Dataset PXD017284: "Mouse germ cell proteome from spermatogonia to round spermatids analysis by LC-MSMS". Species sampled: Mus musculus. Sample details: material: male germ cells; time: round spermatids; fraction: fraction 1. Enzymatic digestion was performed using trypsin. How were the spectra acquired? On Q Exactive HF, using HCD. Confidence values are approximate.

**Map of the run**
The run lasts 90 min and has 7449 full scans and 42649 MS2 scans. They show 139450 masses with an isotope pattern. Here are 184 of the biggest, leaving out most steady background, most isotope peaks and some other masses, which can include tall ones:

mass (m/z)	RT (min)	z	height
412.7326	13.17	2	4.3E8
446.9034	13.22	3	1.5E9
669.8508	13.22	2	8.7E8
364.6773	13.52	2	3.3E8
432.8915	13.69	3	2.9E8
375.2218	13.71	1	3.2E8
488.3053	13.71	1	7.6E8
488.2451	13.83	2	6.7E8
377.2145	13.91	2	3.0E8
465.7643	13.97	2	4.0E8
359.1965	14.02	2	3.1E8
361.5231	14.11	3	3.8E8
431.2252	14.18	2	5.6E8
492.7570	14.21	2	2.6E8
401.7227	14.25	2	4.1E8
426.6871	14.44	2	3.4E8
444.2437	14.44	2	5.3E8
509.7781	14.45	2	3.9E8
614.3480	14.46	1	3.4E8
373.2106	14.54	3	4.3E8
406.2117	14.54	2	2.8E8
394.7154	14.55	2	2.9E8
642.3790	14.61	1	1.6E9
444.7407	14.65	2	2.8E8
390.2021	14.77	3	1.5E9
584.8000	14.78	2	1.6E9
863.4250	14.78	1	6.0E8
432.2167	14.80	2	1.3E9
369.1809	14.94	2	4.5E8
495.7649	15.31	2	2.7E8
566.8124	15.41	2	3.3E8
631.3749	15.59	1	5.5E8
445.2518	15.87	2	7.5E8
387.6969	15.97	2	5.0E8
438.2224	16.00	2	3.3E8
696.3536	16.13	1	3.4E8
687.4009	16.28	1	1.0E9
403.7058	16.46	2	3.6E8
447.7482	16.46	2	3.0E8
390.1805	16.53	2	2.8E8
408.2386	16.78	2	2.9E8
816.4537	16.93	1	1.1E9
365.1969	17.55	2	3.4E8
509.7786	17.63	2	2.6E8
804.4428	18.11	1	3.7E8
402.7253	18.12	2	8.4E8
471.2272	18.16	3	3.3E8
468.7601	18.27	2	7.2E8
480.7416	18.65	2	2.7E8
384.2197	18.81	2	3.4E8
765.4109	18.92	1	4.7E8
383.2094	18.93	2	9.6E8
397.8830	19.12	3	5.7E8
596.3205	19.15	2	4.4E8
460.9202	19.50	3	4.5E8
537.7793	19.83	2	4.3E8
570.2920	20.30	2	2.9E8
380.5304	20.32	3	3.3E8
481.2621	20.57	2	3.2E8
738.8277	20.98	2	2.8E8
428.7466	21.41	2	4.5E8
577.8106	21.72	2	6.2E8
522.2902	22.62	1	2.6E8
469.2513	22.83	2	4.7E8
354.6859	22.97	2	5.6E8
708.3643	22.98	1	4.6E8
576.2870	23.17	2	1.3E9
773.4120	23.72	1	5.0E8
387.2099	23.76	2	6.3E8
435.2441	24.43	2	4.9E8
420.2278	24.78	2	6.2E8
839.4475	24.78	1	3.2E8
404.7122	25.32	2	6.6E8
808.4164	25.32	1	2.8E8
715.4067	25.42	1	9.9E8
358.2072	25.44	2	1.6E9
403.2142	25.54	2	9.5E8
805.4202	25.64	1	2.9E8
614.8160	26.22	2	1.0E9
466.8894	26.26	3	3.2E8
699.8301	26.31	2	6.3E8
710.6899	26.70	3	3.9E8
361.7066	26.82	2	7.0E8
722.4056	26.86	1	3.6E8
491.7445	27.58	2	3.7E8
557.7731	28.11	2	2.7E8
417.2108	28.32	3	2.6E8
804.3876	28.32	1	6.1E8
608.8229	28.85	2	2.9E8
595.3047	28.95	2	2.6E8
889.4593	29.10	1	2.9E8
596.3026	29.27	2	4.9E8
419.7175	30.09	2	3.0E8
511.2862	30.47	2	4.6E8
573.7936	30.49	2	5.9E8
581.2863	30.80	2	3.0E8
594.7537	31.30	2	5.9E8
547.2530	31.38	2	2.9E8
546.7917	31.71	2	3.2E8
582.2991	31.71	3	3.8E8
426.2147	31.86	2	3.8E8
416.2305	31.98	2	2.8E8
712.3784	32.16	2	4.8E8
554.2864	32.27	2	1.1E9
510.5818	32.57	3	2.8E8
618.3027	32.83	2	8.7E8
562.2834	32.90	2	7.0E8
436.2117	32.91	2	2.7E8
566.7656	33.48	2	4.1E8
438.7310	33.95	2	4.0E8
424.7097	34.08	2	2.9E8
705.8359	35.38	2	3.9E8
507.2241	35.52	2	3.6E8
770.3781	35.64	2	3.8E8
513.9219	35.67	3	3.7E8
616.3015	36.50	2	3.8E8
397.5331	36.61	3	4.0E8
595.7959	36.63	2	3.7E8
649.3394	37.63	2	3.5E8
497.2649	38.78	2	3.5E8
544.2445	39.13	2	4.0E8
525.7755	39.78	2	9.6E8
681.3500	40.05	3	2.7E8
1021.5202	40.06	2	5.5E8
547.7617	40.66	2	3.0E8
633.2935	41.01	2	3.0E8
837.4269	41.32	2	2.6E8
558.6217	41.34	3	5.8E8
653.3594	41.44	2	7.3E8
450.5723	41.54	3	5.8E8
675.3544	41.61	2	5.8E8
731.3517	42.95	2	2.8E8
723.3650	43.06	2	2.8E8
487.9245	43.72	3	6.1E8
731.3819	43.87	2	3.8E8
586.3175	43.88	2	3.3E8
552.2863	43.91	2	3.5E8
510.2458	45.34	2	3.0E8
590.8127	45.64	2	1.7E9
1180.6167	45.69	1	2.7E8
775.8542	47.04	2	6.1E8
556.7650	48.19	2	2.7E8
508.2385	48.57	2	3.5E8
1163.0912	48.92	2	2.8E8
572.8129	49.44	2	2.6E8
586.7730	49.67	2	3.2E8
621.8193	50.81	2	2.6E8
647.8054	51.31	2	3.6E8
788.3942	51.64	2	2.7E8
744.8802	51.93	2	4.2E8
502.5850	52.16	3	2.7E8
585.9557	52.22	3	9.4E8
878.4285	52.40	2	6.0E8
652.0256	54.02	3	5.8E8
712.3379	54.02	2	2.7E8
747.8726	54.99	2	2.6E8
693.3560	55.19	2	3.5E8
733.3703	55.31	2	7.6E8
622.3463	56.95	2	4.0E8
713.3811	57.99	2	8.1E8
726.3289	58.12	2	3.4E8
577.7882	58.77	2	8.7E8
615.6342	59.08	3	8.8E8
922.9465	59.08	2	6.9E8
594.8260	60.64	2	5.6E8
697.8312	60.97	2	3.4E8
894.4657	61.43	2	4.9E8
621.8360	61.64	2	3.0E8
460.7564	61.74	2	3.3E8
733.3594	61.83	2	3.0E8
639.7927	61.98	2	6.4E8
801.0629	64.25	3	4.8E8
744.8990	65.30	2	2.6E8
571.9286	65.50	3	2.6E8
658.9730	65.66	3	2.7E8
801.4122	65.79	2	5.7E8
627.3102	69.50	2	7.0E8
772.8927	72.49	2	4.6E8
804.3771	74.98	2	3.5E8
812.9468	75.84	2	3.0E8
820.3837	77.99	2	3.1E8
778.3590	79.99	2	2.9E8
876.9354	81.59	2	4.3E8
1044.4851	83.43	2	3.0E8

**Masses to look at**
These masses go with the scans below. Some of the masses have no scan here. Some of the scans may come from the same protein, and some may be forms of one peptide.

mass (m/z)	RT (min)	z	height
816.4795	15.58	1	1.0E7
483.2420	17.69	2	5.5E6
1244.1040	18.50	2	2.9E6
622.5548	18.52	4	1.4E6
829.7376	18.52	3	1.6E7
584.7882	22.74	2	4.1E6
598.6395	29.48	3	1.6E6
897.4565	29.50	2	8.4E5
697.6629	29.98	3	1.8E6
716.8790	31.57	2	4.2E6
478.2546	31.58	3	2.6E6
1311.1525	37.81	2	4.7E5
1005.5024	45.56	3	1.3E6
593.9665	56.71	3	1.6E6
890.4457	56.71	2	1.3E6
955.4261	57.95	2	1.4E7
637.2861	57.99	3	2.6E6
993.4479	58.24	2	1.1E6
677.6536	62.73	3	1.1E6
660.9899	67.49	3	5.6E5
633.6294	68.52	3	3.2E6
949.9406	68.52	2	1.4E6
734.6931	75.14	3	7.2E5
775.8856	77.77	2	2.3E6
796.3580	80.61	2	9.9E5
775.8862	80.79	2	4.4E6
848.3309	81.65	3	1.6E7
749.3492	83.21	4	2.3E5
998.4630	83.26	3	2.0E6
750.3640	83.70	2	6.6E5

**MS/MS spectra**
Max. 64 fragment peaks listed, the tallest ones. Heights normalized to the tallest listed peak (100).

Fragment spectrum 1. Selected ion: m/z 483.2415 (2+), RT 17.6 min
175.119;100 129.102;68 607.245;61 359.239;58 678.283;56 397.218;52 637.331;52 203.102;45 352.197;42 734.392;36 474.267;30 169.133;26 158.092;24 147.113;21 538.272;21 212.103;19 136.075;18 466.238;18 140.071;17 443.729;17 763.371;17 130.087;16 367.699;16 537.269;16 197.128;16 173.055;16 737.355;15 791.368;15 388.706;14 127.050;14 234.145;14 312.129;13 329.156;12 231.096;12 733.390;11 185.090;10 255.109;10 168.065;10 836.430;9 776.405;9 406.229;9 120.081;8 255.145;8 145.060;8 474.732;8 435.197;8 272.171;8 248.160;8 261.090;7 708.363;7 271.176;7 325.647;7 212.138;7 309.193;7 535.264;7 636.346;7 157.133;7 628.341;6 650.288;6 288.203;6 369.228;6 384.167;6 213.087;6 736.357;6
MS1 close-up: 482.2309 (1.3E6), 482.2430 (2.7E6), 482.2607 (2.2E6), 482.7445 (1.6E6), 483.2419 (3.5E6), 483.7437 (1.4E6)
Interpretation: GDRYDAIR
Chance of being right: 99%
From: Ubiquitin-like modifier-activating enzyme 6 (Uba6, Q8C7R4)
Assignments: 175.119 -> y1; 288.203 -> y2; 359.239 -> y3; 474.267 -> y4; 637.331 -> y5; 397.218 -> y6^2; 173.055 -> b2; 329.156 -> b3; 607.245 -> b5; 678.283 -> b6; 791.368 -> b7; 158.092 -> y1-NH3; 271.176 -> y2-NH3; 776.405 -> y6-NH3; 388.706 -> y6-NH3^2; 312.129 -> b3-NH3; 145.060 -> a2; 650.288 -> a6; 763.371 -> a7; 474.732 -> parent-NH3^2; 435.197 -> internal DRY; 136.075 -> Y immonium

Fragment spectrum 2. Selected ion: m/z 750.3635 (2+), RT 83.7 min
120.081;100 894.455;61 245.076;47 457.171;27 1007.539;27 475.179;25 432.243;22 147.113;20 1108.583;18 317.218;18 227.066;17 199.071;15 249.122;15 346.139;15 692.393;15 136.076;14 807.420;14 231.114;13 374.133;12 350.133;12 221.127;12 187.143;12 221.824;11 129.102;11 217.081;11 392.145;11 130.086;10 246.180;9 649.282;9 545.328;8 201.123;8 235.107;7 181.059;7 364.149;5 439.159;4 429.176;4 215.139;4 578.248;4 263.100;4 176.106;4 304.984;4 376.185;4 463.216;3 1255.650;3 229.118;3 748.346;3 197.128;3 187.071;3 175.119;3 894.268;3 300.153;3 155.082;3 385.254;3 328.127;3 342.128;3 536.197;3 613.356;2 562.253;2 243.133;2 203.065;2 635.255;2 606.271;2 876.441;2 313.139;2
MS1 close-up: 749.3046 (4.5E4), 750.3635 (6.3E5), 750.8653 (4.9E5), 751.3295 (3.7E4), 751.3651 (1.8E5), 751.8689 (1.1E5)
Interpretation: EDFTLSDFIN(+0.98)AVK
Chance of being right: 99%
From: Ubiquitin-like modifier-activating enzyme 6 (Uba6, Q8C7R4)
Assignments: 147.113 -> y1; 246.180 -> y2; 317.218 -> y3; 432.243 -> y4; 545.328 -> y5; 692.393 -> y6; 807.420 -> y7; 894.455 -> y8; 1007.539 -> y9; 1108.583 -> y10; 1255.650 -> y11; 245.076 -> b2; 392.145 -> b3; 606.271 -> b5; 129.102 -> y1-H2O; 130.086 -> y1-NH3; 876.441 -> y8-H2O; 227.066 -> b2-H2O; 374.133 -> b3-H2O; 475.179 -> b4-H2O; 217.081 -> a2; 364.149 -> a3; 187.071 -> internal N(+0.98)A; 187.143 -> internal TL-CO; 197.128 -> internal TL-H2O; 201.123 -> internal LS; 203.065 -> internal SD; 215.139 -> internal TL; 221.127 -> internal FT-CO; 229.118 -> internal IN(+0.98); 235.107 -> internal DF-CO; 249.122 -> internal FT; 263.100 -> internal DF; 300.153 -> internal IN(+0.98)A; 350.133 -> internal SDF; 376.185 -> internal DFI; 463.216 -> internal LSDF; 120.081 -> F immonium

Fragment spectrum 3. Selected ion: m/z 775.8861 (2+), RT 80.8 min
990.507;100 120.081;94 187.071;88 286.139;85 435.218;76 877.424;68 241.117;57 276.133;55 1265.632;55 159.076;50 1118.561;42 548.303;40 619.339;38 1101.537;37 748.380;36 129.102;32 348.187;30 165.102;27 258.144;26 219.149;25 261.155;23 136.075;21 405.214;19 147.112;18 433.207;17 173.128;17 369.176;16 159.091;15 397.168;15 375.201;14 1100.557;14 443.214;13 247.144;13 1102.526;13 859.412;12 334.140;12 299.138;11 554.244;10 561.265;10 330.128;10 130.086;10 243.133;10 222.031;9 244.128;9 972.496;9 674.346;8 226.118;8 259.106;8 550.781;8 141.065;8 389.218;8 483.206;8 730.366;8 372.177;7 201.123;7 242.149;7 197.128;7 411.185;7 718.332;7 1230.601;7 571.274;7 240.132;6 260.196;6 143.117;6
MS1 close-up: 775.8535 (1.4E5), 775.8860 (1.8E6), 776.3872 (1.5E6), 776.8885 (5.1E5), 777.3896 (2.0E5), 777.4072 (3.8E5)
Interpretation: N(+0.98)AVFQLEEALSSNK
Chance of being right: 98%
From: Ubiquitin-like modifier-activating enzyme 6 (Uba6, Q8C7R4)
Assignments: 147.112 -> y1; 261.155 -> y2; 348.187 -> y3; 435.218 -> y4; 548.303 -> y5; 619.339 -> y6; 748.380 -> y7; 877.424 -> y8; 990.507 -> y9; 1118.561 -> y10; 1265.632 -> y11; 187.071 -> b2; 286.139 -> b3; 433.207 -> b4; 561.265 -> b5; 674.346 -> b6; 129.102 -> y1-H2O; 130.086 -> y1-NH3; 244.128 -> y2-NH3; 730.366 -> y7-H2O; 859.412 -> y8-H2O; 972.496 -> y9-H2O; 1100.557 -> y10-H2O; 1101.537 -> y10-NH3; 550.781 -> y10-H2O^2; 159.076 -> a2; 258.144 -> a3; 405.214 -> a4; 173.128 -> internal LS-CO; 201.123 -> internal LS; 219.149 -> internal VF-CO; 242.149 -> internal QL; 243.133 -> internal LE; 247.144 -> internal VF; 276.133 -> internal FQ; 330.128 -> internal EEA; 372.177 -> internal LEE; 375.201 -> internal VFQ; 389.218 -> internal FQL; 443.214 -> internal LEEA; 120.081 -> F immonium

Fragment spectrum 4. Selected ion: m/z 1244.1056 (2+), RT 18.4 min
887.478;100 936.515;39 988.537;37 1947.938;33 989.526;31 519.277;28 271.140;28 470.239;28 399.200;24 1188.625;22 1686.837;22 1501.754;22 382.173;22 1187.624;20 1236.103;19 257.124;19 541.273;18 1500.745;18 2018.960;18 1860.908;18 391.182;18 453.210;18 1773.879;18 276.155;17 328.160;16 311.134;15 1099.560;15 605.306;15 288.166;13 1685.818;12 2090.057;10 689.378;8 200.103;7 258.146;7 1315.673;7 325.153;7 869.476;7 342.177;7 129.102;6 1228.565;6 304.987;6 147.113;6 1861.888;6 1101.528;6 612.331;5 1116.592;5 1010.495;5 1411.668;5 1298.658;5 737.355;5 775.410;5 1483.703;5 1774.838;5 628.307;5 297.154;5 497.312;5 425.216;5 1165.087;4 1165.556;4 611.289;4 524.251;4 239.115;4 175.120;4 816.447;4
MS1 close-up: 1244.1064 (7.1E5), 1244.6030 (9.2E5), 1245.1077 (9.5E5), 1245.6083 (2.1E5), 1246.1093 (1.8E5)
Interpretation: AAQQAASSSGQGQQAQTPTGIKDEK
Chance of being right: 99%
From: a variant or close relative of Casein kinase I isoform alpha (Csnk1a1, Q8BK63)
Assignments: 147.113 -> y1; 276.155 -> y2; 391.182 -> y3; 519.277 -> y4; 689.378 -> y6; 887.478 -> y8; 988.537 -> y9; 1116.592 -> y10; 1187.624 -> y11; 1315.673 -> y12; 1500.745 -> y14; 1685.818 -> y16; 271.140 -> b3; 399.200 -> b4; 470.239 -> b5; 541.273 -> b6; 628.307 -> b7; 129.102 -> y1-H2O; 258.146 -> y2-H2O; 869.476 -> y8-H2O; 1099.560 -> y10-NH3; 1298.658 -> y12-NH3; 382.173 -> b4-NH3; 453.210 -> b5-NH3; 524.251 -> b6-NH3; 611.289 -> b7-NH3; 200.103 -> internal AQ; 257.124 -> internal QQ; 328.160 -> internal AQQ; 497.312 -> internal PTGIK; 612.331 -> internal PTGIKD; 1188.625 -> y11 M+1; 1501.754 -> y14 M+1

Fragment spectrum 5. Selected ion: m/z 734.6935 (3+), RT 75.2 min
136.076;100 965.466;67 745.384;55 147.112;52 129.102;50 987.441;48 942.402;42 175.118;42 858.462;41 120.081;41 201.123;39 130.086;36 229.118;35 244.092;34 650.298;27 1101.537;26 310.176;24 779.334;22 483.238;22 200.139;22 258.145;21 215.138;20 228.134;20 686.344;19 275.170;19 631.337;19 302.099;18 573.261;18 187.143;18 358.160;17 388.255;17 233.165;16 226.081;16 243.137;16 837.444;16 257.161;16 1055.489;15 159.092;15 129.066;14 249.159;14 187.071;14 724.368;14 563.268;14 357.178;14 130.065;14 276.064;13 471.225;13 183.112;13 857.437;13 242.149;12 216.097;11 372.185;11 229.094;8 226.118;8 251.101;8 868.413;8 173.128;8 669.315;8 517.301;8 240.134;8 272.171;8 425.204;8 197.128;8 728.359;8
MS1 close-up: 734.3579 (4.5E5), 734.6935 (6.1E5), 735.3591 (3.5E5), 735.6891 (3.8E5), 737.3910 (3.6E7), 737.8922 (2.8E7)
Interpretation: NKENSLADDLNELNNELQK isolated at M+1
Chance of being right: 99%
From: Centrosomal protein of 290 kDa (Cep290, Q6A078)
Assignments: 147.112 -> y1; 275.170 -> y2; 388.255 -> y3; 517.301 -> y4; 631.337 -> y5; 745.384 -> y6; 858.462 -> y7; 1101.537 -> y9; 372.185 -> b3; 573.261 -> b5; 686.344 -> b6; 987.441 -> b9; 129.102 -> y1-H2O; 130.086 -> y1-NH3; 257.161 -> y2-H2O; 258.145 -> y2-NH3; 226.118 -> b2-NH3; 669.315 -> b6-NH3; 728.359 -> parent-H2O^3; 302.099 -> internal ADD; 357.178 -> internal LNE

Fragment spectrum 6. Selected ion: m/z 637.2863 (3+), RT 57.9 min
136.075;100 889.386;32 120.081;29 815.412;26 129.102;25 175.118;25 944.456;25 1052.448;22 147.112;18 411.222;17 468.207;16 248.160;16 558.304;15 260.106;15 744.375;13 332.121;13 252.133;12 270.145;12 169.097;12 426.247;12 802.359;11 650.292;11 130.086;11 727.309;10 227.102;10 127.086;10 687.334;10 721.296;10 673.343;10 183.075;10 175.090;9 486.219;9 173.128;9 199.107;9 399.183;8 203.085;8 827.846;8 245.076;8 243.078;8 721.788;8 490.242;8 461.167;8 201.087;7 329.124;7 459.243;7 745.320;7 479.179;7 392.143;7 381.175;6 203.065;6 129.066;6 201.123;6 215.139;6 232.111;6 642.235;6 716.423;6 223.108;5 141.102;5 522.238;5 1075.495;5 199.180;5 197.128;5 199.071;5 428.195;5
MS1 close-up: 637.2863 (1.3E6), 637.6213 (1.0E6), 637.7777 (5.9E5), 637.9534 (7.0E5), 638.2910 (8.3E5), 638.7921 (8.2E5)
Interpretation: VC(+57.02)PATESIYSDEFYTK
Chance of being right: 99%
From: Ubiquitin-like modifier-activating enzyme 6 (Uba6, Q8C7R4)
Assignments: 147.112 -> y1; 248.160 -> y2; 411.222 -> y3; 687.334 -> y5; 802.359 -> y6; 889.386 -> y7; 1052.448 -> y8; 260.106 -> b2; 428.195 -> b4; 745.320 -> b7; 129.102 -> y1-H2O; 130.086 -> y1-NH3; 727.309 -> b7-H2O; 232.111 -> a2; 252.133 -> internal PAT-H2O; 270.145 -> internal PAT; 329.124 -> internal C(+57.02)PA; 392.143 -> internal DEF; 399.183 -> internal PATE; 479.179 -> internal SDEF; 486.219 -> internal PATES; 120.081 -> F immonium; 136.075 -> Y immonium

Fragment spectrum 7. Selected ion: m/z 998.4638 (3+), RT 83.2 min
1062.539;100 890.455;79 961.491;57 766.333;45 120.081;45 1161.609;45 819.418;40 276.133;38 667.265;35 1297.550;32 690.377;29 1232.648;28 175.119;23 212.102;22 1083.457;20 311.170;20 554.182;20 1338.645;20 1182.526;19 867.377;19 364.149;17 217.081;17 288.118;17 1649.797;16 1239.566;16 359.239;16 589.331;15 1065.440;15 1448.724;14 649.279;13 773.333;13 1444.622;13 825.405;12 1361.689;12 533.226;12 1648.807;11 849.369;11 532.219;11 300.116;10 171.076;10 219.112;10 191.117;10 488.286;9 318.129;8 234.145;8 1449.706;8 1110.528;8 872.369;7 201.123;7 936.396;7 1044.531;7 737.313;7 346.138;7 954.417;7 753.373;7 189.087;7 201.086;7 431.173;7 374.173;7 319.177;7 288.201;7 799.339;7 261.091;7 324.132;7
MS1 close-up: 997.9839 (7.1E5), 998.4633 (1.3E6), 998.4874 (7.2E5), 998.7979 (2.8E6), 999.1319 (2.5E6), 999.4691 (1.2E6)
Interpretation: DAHDDIVTSEVDFTSEAVTAAETTEALR
Chance of being right: 99%
From: A-kinase anchor protein 12 (Akap12, Q9WTQ5)
Assignments: 175.119 -> y1; 288.201 -> y2; 359.239 -> y3; 488.286 -> y4; 589.331 -> y5; 690.377 -> y6; 819.418 -> y7; 890.455 -> y8; 961.491 -> y9; 1062.539 -> y10; 1161.609 -> y11; 1232.648 -> y12; 1361.689 -> y13; 1448.724 -> y14; 324.132 -> b3; 554.182 -> b5; 667.265 -> b6; 766.333 -> b7; 867.377 -> b8; 954.417 -> b9; 1083.457 -> b10; 1182.526 -> b11; 1297.550 -> b12; 649.279 -> b12^2; 1444.622 -> b13; 773.333 -> b14^2; 1044.531 -> y10-H2O; 849.369 -> b8-H2O; 936.396 -> b9-H2O; 1065.440 -> b10-H2O; 533.226 -> b10-H2O^2; 872.369 -> b16-H2O^2; 171.076 -> internal TS-H2O; 189.087 -> internal TS; 201.086 -> internal EA; 201.123 -> internal VT; 217.081 -> internal SE; 288.118 -> internal SEA; 300.116 -> internal TSE-H2O; 318.129 -> internal TSE; 346.138 -> internal DFT-H2O; 364.149 -> internal DFT; 431.173 -> internal SEVD; 120.081 -> F immonium
Likely co-fragmented peptide: AFGAPNVVEDEIDQYLSK, charge 2, m/z 997.99; its peaks: 219.112 -> b2; 234.145 -> y2; 276.133 -> b3; 753.373 -> y6; 1110.528 -> y9; 1239.566 -> y10; 1338.645 -> y11; 1648.807 -> y14

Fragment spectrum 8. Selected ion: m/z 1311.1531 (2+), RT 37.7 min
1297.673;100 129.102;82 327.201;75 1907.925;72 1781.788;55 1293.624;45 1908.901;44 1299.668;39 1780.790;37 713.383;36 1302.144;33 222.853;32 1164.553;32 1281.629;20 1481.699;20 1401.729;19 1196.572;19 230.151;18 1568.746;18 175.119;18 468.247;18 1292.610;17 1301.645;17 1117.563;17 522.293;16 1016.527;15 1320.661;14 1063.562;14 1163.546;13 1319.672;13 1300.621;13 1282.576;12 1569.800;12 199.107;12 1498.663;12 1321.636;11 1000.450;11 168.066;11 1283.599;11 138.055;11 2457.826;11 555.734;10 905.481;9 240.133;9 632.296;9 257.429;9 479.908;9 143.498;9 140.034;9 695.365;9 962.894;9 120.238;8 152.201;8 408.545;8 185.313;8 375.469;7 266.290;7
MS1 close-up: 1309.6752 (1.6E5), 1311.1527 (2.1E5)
Interpretation: EKEPTKPLESPTSPVSNETTSSFK isolated at M+1
Chance of being right: 90%
From: A-kinase anchor protein 12 (Akap12, Q9WTQ5)
Assignments: 468.247 -> y4; 1000.450 -> y9; 1196.572 -> y11; 1283.599 -> y12; 1481.699 -> y14; 1568.746 -> y15; 1907.925 -> y18; 1117.563 -> y21^2; 713.383 -> b6; 129.102 -> y1-H2O; 240.133 -> b2-H2O; 695.365 -> b6-H2O; 1319.672 -> b12-H2O; 1320.661 -> b12-NH3; 230.151 -> a2; 1301.645 -> parent-H2O^2; 1302.144 -> parent-NH3^2; 327.201 -> internal PTK

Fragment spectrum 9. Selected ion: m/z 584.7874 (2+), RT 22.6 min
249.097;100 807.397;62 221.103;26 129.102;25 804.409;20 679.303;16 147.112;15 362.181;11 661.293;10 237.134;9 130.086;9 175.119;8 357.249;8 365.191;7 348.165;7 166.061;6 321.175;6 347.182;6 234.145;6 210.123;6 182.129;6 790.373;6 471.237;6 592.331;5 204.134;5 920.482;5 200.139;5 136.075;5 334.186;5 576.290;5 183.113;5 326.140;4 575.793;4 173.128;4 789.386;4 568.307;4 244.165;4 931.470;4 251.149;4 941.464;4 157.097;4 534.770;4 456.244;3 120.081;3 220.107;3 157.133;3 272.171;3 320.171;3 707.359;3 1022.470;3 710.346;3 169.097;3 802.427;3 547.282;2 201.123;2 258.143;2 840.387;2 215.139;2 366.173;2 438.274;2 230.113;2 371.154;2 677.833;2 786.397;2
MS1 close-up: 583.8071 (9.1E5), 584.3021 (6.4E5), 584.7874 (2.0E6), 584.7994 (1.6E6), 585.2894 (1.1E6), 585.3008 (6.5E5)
Interpretation: (-17.03)-QHIPYREDK
Chance of being right: 99%
From: Casein kinase I isoform alpha (Csnk1a1, Q8BK63)
Assignments: 147.112 -> y1; 547.282 -> y4; 710.346 -> y5; 807.397 -> y6; 920.482 -> y7; 249.097 -> b2; 362.181 -> b3; 1022.470 -> b8; 129.102 -> y1-H2O; 130.086 -> y1-NH3; 789.386 -> y6-H2O; 790.373 -> y6-NH3; 221.103 -> a2; 334.186 -> a3; 251.149 -> internal HI; 320.171 -> internal YR; 661.293 -> internal PYRED; 136.075 -> Y immonium
Likely co-fragmented peptide: QVHPDTGISSK, charge 2, m/z 584.80; its peaks: 234.145 -> y2; 321.175 -> y3; 365.191 -> b3; 592.331 -> y6; 707.359 -> y7; 804.409 -> y8; 941.464 -> y9

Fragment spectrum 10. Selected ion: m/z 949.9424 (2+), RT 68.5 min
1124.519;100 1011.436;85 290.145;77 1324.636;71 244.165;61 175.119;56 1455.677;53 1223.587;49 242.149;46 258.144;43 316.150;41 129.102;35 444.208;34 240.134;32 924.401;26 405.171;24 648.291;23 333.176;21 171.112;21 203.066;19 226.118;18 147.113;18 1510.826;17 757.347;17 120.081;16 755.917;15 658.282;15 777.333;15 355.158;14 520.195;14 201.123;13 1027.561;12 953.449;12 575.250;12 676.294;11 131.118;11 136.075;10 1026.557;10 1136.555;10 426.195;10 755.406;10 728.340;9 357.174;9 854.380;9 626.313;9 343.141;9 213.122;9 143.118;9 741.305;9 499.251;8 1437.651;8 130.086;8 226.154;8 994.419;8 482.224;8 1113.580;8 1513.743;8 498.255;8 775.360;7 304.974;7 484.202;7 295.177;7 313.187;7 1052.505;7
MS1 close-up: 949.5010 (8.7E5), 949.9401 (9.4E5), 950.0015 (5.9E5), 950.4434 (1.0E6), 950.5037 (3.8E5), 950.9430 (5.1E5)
Interpretation: SDLQMTVLSFEKDDDR
Chance of being right: 99%
From: Ubiquitin-like modifier-activating enzyme 6 (Uba6, Q8C7R4)
Assignments: 175.119 -> y1; 290.145 -> y2; 405.171 -> y3; 520.195 -> y4; 648.291 -> y5; 777.333 -> y6; 924.401 -> y7; 1011.436 -> y8; 1124.519 -> y9; 1223.587 -> y10; 1324.636 -> y11; 1455.677 -> y12; 728.340 -> y12^2; 203.066 -> b2; 316.150 -> b3; 444.208 -> b4; 575.250 -> b5; 676.294 -> b6; 775.360 -> b7; 994.419 -> y8-NH3; 1437.651 -> y12-H2O; 426.195 -> b4-H2O; 658.282 -> b6-H2O; 757.347 -> b7-H2O; 854.380 -> b15-NH3^2; 201.123 -> internal TV; 240.134 -> internal EK-H2O; 242.149 -> internal LQ; 258.144 -> internal EK; 357.174 -> internal DLQ; 120.081 -> F immonium

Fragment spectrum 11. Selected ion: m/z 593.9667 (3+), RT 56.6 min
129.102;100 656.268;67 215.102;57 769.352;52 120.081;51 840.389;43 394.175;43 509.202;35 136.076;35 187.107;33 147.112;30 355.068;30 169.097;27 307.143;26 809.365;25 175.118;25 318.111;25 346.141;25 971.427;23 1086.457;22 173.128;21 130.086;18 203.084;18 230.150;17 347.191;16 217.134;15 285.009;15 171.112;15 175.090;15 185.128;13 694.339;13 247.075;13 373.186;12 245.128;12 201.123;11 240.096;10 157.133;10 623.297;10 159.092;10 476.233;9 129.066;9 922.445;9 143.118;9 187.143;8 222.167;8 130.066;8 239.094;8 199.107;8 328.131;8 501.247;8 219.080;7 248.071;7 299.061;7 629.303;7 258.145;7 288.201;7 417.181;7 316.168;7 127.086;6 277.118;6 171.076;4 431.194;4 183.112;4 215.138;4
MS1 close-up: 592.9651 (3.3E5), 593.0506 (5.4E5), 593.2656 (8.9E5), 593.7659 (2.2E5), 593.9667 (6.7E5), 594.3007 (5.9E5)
Interpretation: TKPFQQQLDAFEAEK
Chance of being right: 99%
From: Hyaluronan mediated motility receptor (Hmmr, Q00547)
Assignments: 147.112 -> y1; 347.191 -> y3; 476.233 -> y4; 623.297 -> y5; 694.339 -> y6; 809.365 -> y7; 922.445 -> y8; 230.150 -> b2; 129.102 -> y1-H2O; 130.086 -> y1-NH3; 258.145 -> y2-H2O; 130.066 -> y2-NH3^2; 120.081 -> F immonium

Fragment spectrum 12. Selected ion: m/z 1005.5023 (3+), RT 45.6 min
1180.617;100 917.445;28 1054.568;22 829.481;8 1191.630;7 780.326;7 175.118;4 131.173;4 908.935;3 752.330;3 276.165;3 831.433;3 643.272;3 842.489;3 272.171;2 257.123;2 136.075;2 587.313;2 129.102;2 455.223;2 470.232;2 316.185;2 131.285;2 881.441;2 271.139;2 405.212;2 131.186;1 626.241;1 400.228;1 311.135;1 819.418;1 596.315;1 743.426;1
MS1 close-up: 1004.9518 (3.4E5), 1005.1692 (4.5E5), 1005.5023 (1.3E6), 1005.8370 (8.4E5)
Interpretation: AAQQAASSSGQGQQAQTPTGIKDEKLDPLS isolated at M+2
Chance of being right: 60%
From: a variant or close relative of Casein kinase I isoform alpha (Csnk1a1, Q8BK63), if the peptide is right
Assignments: 316.185 -> y3; 271.139 -> b3; 470.232 -> b5

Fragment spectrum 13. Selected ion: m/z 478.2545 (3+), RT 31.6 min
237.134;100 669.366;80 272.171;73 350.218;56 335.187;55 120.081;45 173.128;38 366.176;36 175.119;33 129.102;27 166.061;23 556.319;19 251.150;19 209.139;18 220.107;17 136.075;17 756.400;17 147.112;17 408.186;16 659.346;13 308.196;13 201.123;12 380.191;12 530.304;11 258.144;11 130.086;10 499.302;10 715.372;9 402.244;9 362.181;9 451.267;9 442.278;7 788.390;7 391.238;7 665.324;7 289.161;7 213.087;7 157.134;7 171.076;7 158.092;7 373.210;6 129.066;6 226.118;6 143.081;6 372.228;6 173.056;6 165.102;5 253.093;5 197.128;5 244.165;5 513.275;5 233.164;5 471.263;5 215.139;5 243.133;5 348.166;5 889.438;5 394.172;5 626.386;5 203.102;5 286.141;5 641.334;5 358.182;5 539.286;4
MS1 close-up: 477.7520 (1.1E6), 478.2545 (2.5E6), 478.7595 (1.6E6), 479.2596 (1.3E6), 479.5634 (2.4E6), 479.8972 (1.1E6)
Interpretation: HVPPLTEEQLNR
Chance of being right: 98%
From: CTD small phosphatase-like protein 2 (Ctdspl2, Q8BG15)
Assignments: 175.119 -> y1; 289.161 -> y2; 402.244 -> y3; 530.304 -> y4; 659.346 -> y5; 788.390 -> y6; 889.438 -> y7; 237.134 -> b2; 158.092 -> y1-NH3; 513.275 -> y4-NH3; 641.334 -> y5-H2O; 756.400 -> b7-H2O; 209.139 -> a2; 308.196 -> internal PPL

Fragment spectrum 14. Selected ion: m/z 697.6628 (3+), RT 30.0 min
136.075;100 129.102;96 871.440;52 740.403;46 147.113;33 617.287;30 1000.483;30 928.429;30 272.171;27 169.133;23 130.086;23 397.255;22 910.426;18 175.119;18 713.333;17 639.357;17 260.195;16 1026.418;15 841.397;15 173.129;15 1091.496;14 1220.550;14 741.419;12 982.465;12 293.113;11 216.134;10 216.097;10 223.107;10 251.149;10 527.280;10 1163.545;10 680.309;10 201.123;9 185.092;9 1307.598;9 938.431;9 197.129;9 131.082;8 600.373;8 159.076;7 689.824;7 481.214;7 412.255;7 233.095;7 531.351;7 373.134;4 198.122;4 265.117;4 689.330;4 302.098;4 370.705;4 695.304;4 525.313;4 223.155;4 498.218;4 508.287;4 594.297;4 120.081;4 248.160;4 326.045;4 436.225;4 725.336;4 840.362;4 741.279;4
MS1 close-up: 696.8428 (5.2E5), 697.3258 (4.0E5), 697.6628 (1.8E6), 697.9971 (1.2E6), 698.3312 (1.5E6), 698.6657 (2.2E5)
Interpretation: KSPVN(+0.98)GEAGSYEMTNQHIK
Chance of being right: 99%
From: CTD small phosphatase-like protein 2 (Ctdspl2, Q8BG15)
Assignments: 147.113 -> y1; 260.195 -> y2; 397.255 -> y3; 525.313 -> y4; 639.357 -> y5; 740.403 -> y6; 370.705 -> y6^2; 871.440 -> y7; 436.225 -> y7^2; 1000.483 -> y8; 1163.545 -> y9; 1307.598 -> y11; 689.824 -> y12^2; 840.362 -> y15^2; 938.431 -> y17^2; 216.134 -> b2; 412.255 -> b4; 527.280 -> b5; 713.333 -> b7; 841.397 -> b9; 928.429 -> b10; 1091.496 -> b11; 1220.550 -> b12; 129.102 -> y1-H2O; 130.086 -> y1-NH3; 508.287 -> y4-NH3; 982.465 -> y8-H2O; 617.287 -> y10-NH3^2; 198.122 -> b2-H2O; 910.426 -> b10-H2O; 169.133 -> internal PV-CO; 185.092 -> internal SP; 197.129 -> internal PV; 216.097 -> internal TN; 223.155 -> internal HI-CO; 233.095 -> internal MT; 251.149 -> internal HI; 265.117 -> internal YE-CO; 293.113 -> internal YE; 302.098 -> internal N(+0.98)GE; 373.134 -> internal N(+0.98)GEA; 481.214 -> internal TNQH; 498.218 -> internal PVN(+0.98)GE; 136.075 -> Y immonium

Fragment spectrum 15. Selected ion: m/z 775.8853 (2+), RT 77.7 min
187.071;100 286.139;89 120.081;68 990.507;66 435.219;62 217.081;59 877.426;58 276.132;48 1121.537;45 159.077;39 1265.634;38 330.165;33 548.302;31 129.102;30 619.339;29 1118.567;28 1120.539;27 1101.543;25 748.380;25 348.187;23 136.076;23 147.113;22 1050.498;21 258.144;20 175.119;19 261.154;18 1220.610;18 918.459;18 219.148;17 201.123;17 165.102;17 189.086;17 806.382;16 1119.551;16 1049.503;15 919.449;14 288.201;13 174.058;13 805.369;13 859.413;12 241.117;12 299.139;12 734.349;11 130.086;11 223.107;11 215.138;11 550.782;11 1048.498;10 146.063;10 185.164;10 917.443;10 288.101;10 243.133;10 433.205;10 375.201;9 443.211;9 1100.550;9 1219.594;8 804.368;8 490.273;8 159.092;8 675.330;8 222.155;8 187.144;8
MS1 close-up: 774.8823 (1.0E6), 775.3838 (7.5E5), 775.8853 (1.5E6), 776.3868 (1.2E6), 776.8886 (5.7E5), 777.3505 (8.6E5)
Same precursor as scan 3, but 3 min earlier. The peaks in common include scan 3's y4, y5, y6, y7, y8, y9, y10 and y11.
Interpretation: N(+0.98)AVFQLEEALSSNK
Chance of being right: 98%
From: Ubiquitin-like modifier-activating enzyme 6 (Uba6, Q8C7R4)
Assignments: 147.113 -> y1; 261.154 -> y2; 348.187 -> y3; 435.219 -> y4; 548.302 -> y5; 619.339 -> y6; 748.380 -> y7; 877.426 -> y8; 990.507 -> y9; 1118.567 -> y10; 1265.634 -> y11; 187.071 -> b2; 286.139 -> b3; 433.205 -> b4; 129.102 -> y1-H2O; 130.086 -> y1-NH3; 859.413 -> y8-H2O; 1100.550 -> y10-H2O; 1101.543 -> y10-NH3; 550.782 -> y10-H2O^2; 159.077 -> a2; 258.144 -> a3; 201.123 -> internal LS; 215.138 -> internal LE-CO; 243.133 -> internal LE; 276.132 -> internal FQ; 375.201 -> internal VFQ; 443.211 -> internal LEEA; 120.081 -> F immonium

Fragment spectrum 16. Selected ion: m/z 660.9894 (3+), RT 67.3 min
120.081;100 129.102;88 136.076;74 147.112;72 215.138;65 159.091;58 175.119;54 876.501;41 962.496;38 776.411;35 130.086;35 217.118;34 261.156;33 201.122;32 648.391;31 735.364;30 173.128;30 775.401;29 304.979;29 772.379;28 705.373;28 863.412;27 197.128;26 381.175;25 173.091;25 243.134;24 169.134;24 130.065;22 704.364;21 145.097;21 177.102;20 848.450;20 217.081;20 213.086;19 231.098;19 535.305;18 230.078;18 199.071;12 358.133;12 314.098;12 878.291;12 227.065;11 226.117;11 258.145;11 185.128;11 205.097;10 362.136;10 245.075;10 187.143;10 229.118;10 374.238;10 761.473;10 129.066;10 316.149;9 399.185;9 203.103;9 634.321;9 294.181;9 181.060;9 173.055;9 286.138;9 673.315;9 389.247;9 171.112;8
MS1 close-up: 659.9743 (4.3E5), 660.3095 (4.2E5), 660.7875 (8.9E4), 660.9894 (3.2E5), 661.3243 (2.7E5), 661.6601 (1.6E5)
Interpretation: TAEKENVMTELTMEINK
Chance of being right: 99%
From: Hyaluronan mediated motility receptor (Hmmr, Q00547)
Assignments: 147.112 -> y1; 261.156 -> y2; 374.238 -> y3; 634.321 -> y5; 735.364 -> y6; 848.450 -> y7; 173.091 -> b2; 673.315 -> b6; 772.379 -> b7; 129.102 -> y1-H2O; 130.086 -> y1-NH3; 145.097 -> a2

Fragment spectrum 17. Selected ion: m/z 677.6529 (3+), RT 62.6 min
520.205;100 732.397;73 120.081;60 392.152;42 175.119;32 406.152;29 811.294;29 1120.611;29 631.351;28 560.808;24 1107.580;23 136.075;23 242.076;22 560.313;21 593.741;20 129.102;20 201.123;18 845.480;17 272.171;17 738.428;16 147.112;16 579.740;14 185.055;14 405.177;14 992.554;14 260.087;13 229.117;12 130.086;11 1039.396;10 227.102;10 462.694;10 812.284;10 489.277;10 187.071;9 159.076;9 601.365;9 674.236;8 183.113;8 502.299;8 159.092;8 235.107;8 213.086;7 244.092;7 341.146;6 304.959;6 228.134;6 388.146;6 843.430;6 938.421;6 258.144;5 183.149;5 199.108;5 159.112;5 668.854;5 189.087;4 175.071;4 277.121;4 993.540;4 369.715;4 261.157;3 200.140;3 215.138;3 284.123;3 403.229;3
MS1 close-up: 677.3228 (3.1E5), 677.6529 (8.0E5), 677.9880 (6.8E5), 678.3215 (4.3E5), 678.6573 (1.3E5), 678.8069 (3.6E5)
Interpretation: DDDRN(+0.98)GHIDFITAASNLR
Chance of being right: 95%
From: Ubiquitin-like modifier-activating enzyme 6 (Uba6, Q8C7R4)
Assignments: 175.119 -> y1; 489.277 -> y4; 560.313 -> y5; 631.351 -> y6; 732.397 -> y7; 845.480 -> y8; 992.554 -> y9; 1107.580 -> y10; 843.430 -> y15^2; 674.236 -> b6; 811.294 -> b7; 406.152 -> b7^2; 462.694 -> b8^2; 1039.396 -> b9; 520.205 -> b9^2; 593.741 -> b10^2; 159.076 -> internal AS; 200.140 -> internal NL-CO; 201.123 -> internal ID-CO; 215.138 -> internal IT; 228.134 -> internal NL; 229.117 -> internal ID; 261.157 -> internal FI; 120.081 -> F immonium

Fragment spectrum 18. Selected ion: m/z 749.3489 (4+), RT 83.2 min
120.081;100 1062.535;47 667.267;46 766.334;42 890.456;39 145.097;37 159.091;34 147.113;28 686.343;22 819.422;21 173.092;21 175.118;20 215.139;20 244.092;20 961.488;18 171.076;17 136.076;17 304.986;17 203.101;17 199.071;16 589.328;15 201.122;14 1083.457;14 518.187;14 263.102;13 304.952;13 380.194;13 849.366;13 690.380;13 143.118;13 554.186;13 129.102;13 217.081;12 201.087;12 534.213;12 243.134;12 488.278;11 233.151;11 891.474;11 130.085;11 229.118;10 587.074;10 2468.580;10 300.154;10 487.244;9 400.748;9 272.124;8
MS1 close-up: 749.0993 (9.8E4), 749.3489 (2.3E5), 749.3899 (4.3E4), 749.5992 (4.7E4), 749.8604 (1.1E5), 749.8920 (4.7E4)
Interpretation: DAHDDIVTSEVDFTSEAVTAAETTEALR isolated at M+1
Chance of being right: 90%
From: A-kinase anchor protein 12 (Akap12, Q9WTQ5)
Assignments: 175.118 -> y1; 488.278 -> y4; 589.328 -> y5; 690.380 -> y6; 819.422 -> y7; 890.456 -> y8; 961.488 -> y9; 1062.535 -> y10; 554.186 -> b5; 667.267 -> b6; 766.334 -> b7; 1083.457 -> b10; 849.366 -> b8-H2O; 145.097 -> internal TA-CO; 173.092 -> internal TA; 199.071 -> internal SE-H2O; 201.087 -> internal EA; 201.122 -> internal VT; 203.101 -> internal TT; 217.081 -> internal SE; 229.118 -> internal DI; 263.102 -> internal DF; 272.124 -> internal AAE; 300.154 -> internal EAV; 120.081 -> F immonium

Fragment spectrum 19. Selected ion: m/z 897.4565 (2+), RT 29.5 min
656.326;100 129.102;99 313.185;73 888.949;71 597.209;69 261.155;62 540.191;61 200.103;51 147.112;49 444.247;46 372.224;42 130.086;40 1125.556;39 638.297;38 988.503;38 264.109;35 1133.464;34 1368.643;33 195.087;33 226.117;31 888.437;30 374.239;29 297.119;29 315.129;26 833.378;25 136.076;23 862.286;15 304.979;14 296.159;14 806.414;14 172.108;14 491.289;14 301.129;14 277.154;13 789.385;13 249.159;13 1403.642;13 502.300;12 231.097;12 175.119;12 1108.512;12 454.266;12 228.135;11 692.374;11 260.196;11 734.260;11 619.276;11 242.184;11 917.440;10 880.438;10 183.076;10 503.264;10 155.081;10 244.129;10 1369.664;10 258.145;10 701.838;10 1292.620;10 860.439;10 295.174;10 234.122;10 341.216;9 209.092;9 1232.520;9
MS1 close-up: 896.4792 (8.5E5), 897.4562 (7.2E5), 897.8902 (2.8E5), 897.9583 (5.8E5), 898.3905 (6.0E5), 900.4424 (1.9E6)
Interpretation: QALLNEHGATQEQLNK
Chance of being right: 99%
From: Hyaluronan mediated motility receptor (Hmmr, Q00547)
Assignments: 147.112 -> y1; 261.155 -> y2; 374.239 -> y3; 502.300 -> y4; 860.439 -> y7; 988.503 -> y9; 1125.556 -> y10; 1368.643 -> y12; 200.103 -> b2; 313.185 -> b3; 806.414 -> b7; 1292.620 -> b12; 129.102 -> y1-H2O; 130.086 -> y1-NH3; 244.129 -> y2-NH3; 183.076 -> b2-NH3; 295.174 -> b3-H2O; 296.159 -> b3-NH3; 789.385 -> b7-NH3; 917.440 -> b9-NH3; 638.297 -> b12-NH3^2; 1403.642 -> b13-NH3; 701.838 -> b13-H2O^2; 172.108 -> a2; 888.949 -> parent-NH3^2; 195.087 -> internal HG; 228.135 -> internal LN; 341.216 -> internal LLN
Likely co-fragmented peptide: EANFTVSSM(+15.99)HGDMPQK, charge 2, m/z 897.89; its peaks: 315.129 -> b3; 372.224 -> y3; 503.264 -> y4; 1133.464 -> y10

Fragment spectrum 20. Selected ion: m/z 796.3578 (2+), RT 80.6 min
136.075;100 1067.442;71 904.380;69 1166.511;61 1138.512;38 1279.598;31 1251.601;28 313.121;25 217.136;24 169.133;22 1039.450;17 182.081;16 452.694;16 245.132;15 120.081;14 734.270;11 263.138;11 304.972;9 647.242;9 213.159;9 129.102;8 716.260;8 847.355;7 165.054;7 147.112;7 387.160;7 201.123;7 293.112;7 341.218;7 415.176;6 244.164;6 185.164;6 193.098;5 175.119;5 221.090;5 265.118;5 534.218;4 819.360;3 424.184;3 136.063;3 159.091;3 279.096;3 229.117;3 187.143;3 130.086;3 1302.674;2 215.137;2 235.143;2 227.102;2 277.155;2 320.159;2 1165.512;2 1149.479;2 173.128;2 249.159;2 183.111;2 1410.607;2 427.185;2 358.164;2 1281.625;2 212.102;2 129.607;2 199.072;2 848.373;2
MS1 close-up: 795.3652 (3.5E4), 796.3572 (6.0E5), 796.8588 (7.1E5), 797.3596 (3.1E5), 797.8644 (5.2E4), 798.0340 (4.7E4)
Interpretation: RDDMESLGYVLMY
Chance of being right: 99%
From: Casein kinase I isoform alpha (Csnk1a1, Q8BK63)
Assignments: 182.081 -> y1; 313.121 -> y2; 387.160 -> b3; 647.242 -> b5; 734.270 -> b6; 847.355 -> b7; 424.184 -> b7^2; 904.380 -> b8; 452.694 -> b8^2; 1067.442 -> b9; 1166.511 -> b10; 1279.598 -> b11; 716.260 -> b6-H2O; 415.176 -> b7-H2O^2; 1149.479 -> b10-NH3; 819.360 -> a7; 1039.450 -> a9; 1138.512 -> a10; 1251.601 -> a11; 173.128 -> internal SL-CO; 183.111 -> internal SL-H2O; 185.164 -> internal VL-CO; 193.098 -> internal GY-CO; 201.123 -> internal SL; 213.159 -> internal VL; 217.136 -> internal LM-CO; 221.090 -> internal GY; 235.143 -> internal YV-CO; 245.132 -> internal LM; 263.138 -> internal YV; 320.159 -> internal GYV; 136.075 -> Y immonium

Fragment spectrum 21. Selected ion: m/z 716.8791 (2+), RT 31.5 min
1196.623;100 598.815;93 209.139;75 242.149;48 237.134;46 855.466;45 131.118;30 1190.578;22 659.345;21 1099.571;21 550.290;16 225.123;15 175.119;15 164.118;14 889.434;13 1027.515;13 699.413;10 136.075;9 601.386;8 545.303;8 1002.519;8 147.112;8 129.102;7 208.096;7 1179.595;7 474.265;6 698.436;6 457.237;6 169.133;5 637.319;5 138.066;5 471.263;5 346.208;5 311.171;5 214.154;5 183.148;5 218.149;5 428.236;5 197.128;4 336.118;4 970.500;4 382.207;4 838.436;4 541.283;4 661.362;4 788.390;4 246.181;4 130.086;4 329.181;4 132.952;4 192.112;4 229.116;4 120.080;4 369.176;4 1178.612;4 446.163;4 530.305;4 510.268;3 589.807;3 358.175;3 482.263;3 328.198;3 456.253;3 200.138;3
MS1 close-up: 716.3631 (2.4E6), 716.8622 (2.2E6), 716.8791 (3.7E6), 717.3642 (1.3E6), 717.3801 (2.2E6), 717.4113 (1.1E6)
Same neutral mass as scan 13, at another charge and at about the same time. The peaks in common include that scan's b2, y1, y4, y5, y6 and y7.
Interpretation: HVPPLTEEQLNR
Chance of being right: 99%
From: CTD small phosphatase-like protein 2 (Ctdspl2, Q8BG15)
Assignments: 175.119 -> y1; 530.305 -> y4; 659.345 -> y5; 788.390 -> y6; 889.434 -> y7; 1002.519 -> y8; 1099.571 -> y9; 550.290 -> y9^2; 1196.623 -> y10; 598.815 -> y10^2; 237.134 -> b2; 541.283 -> y9-H2O^2; 1178.612 -> y10-H2O; 1179.595 -> y10-NH3; 589.807 -> y10-H2O^2; 209.139 -> a2; 169.133 -> internal VP-CO; 197.128 -> internal VP; 214.154 -> internal QL-CO; 242.149 -> internal QL

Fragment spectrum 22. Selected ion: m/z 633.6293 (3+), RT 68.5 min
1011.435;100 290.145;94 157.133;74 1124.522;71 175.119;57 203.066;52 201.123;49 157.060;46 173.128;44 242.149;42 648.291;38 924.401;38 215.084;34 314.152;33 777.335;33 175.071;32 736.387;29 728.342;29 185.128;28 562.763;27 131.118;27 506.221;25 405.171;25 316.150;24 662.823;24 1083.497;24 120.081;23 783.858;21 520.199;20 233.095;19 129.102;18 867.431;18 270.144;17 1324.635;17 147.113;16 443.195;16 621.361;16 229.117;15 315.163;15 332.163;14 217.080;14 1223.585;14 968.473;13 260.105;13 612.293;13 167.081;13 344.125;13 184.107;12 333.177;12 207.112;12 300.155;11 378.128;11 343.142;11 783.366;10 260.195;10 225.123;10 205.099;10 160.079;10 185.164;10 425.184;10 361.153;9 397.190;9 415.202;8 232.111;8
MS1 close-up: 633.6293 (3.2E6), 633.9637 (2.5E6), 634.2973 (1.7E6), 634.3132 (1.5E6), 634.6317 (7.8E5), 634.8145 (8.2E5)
The same neutral mass as scan 10, in a different charge state and at about the same time. Recurring here: that scan's y5, y6, y7, y8, y9, y10, y11 and y12^2.
Interpretation: SDLQMTVLSFEKDDDR
Chance of being right: 99%
From: Ubiquitin-like modifier-activating enzyme 6 (Uba6, Q8C7R4)
Assignments: 175.119 -> y1; 290.145 -> y2; 405.171 -> y3; 520.199 -> y4; 648.291 -> y5; 777.335 -> y6; 924.401 -> y7; 1011.435 -> y8; 506.221 -> y8^2; 1124.522 -> y9; 562.763 -> y9^2; 1223.585 -> y10; 612.293 -> y10^2; 1324.635 -> y11; 662.823 -> y11^2; 728.342 -> y12^2; 203.066 -> b2; 316.150 -> b3; 783.366 -> y13-H2O^2; 783.858 -> y13-NH3^2; 175.071 -> a2; 173.128 -> internal TV-CO; 201.123 -> internal TV; 205.099 -> internal MT-CO; 215.084 -> internal MT-H2O; 229.117 -> internal DL; 232.111 -> internal QM-CO; 233.095 -> internal MT; 242.149 -> internal LQ; 260.105 -> internal QM; 314.152 -> internal MTV-H2O; 332.163 -> internal MTV; 343.142 -> internal QMT-H2O; 361.153 -> internal QMT; 120.081 -> F immonium

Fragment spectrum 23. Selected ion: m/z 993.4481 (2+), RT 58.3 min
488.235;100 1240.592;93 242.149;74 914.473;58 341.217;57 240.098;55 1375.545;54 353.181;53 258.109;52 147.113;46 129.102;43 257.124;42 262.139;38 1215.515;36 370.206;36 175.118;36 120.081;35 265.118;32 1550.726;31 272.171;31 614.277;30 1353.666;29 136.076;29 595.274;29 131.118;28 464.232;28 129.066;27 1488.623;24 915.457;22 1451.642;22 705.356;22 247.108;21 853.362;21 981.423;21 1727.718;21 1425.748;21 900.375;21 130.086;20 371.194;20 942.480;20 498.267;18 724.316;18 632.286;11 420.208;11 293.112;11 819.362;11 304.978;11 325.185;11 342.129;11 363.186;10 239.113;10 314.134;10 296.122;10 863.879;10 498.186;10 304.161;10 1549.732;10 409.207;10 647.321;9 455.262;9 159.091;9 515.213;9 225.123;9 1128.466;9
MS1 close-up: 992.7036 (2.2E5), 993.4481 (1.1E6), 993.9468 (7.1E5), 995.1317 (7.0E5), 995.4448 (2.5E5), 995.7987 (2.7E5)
Interpretation: LQQQLC(+57.02)SFQEEMTSEK
Chance of being right: 99%
From: Hyaluronan mediated motility receptor (Hmmr, Q00547)
Assignments: 147.113 -> y1; 363.186 -> y3; 464.232 -> y4; 595.274 -> y5; 724.316 -> y6; 853.362 -> y7; 981.423 -> y8; 1215.515 -> y10; 1375.545 -> y11; 1488.623 -> y12; 242.149 -> b2; 370.206 -> b3; 498.267 -> b4; 129.102 -> y1-H2O; 130.086 -> y1-NH3; 1727.718 -> y14-NH3; 863.879 -> y14-H2O^2; 225.123 -> b2-NH3; 353.181 -> b3-NH3; 120.081 -> F immonium
Likely co-fragmented peptide: ETTSNVLPNDPFNTNPPK, charge 2, m/z 992.98; its peaks: 341.217 -> y3; 455.262 -> y4; 632.286 -> b6; 914.473 -> y8; 1240.592 -> y11; 1353.666 -> y12

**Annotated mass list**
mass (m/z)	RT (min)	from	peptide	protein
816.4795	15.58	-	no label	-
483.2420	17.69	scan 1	GDRYDAIR	Uba6
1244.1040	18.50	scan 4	AAQQAASSSGQGQQAQTPTGIKDEK	a variant or close relative of Csnk1a1
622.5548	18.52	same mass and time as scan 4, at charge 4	AAQQAASSSGQGQQAQTPTGIKDEK	a variant or close relative of Csnk1a1
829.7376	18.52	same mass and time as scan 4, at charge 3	AAQQAASSSGQGQQAQTPTGIKDEK	a variant or close relative of Csnk1a1
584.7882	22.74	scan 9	(-17.03)-QHIPYREDK	Csnk1a1
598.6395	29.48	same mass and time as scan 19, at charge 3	QALLNEHGATQEQLNK	Hmmr
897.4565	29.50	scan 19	QALLNEHGATQEQLNK	Hmmr
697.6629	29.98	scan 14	KSPVN(+0.98)GEAGSYEMTNQHIK	Ctdspl2
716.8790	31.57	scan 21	HVPPLTEEQLNR	Ctdspl2
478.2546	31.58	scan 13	HVPPLTEEQLNR	Ctdspl2
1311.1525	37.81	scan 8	EKEPTKPLESPTSPVSNETTSSFK isolated at M+1	Akap12
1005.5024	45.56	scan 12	AAQQAASSSGQGQQAQTPTGIKDEKLDPLS isolated at M+2 (uncertain)	a variant or close relative of Csnk1a1, if the peptide is right
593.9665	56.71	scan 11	TKPFQQQLDAFEAEK	Hmmr
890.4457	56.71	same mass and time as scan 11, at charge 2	TKPFQQQLDAFEAEK	Hmmr
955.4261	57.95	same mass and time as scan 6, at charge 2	VC(+57.02)PATESIYSDEFYTK	Uba6
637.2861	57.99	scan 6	VC(+57.02)PATESIYSDEFYTK	Uba6
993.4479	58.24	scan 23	LQQQLC(+57.02)SFQEEMTSEK	Hmmr
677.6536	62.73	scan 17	DDDRN(+0.98)GHIDFITAASNLR	Uba6
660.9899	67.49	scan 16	TAEKENVMTELTMEINK	Hmmr
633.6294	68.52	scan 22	SDLQMTVLSFEKDDDR	Uba6
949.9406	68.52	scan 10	SDLQMTVLSFEKDDDR	Uba6
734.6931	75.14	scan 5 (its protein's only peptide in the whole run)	NKENSLADDLNELNNELQK isolated at M+1	Cep290 (rests on one peptide)
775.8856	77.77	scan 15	N(+0.98)AVFQLEEALSSNK	Uba6
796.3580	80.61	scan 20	RDDMESLGYVLMY	Csnk1a1
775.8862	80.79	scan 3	N(+0.98)AVFQLEEALSSNK	Uba6
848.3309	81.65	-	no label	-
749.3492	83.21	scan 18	DAHDDIVTSEVDFTSEAVTAAETTEALR isolated at M+1	Akap12
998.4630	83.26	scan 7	DAHDDIVTSEVDFTSEAVTAAETTEALR	Akap12
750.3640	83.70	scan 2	EDFTLSDFIN(+0.98)AVK	Uba6

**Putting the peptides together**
- Scans 1, 2, 3, 6, 10, 15, 17 and 22: 6 peptides of Ubiquitin-like modifier-activating enzyme 6 (Uba6, Q8C7R4). These scans cover residues 440-447, 545-560, 823-836, 840-869 and 964-976 of its 1053 residues.
- Scans 4, 9 and 20: 3 peptides of Casein kinase I isoform alpha (Csnk1a1, Q8BK63) or of its close relatives. Scan 12 may belong here too.
- Scans 7, 8 and 18: 2 peptides of A-kinase anchor protein 12 (Akap12, Q9WTQ5). These scans cover residues 261-284 and 938-965 of its 1684 residues.
- Scans 11, 16, 19 and 23: 4 peptides of Hyaluronan mediated motility receptor (Hmmr, Q00547). These scans cover residues 356-371, 646-662 and 674-704 of its 794 residues.
- Scans 13, 14 and 21: 2 peptides of CTD small phosphatase-like protein 2 (Ctdspl2, Q8BG15). These scans cover residues 103-121 and 262-273 of its 465 residues.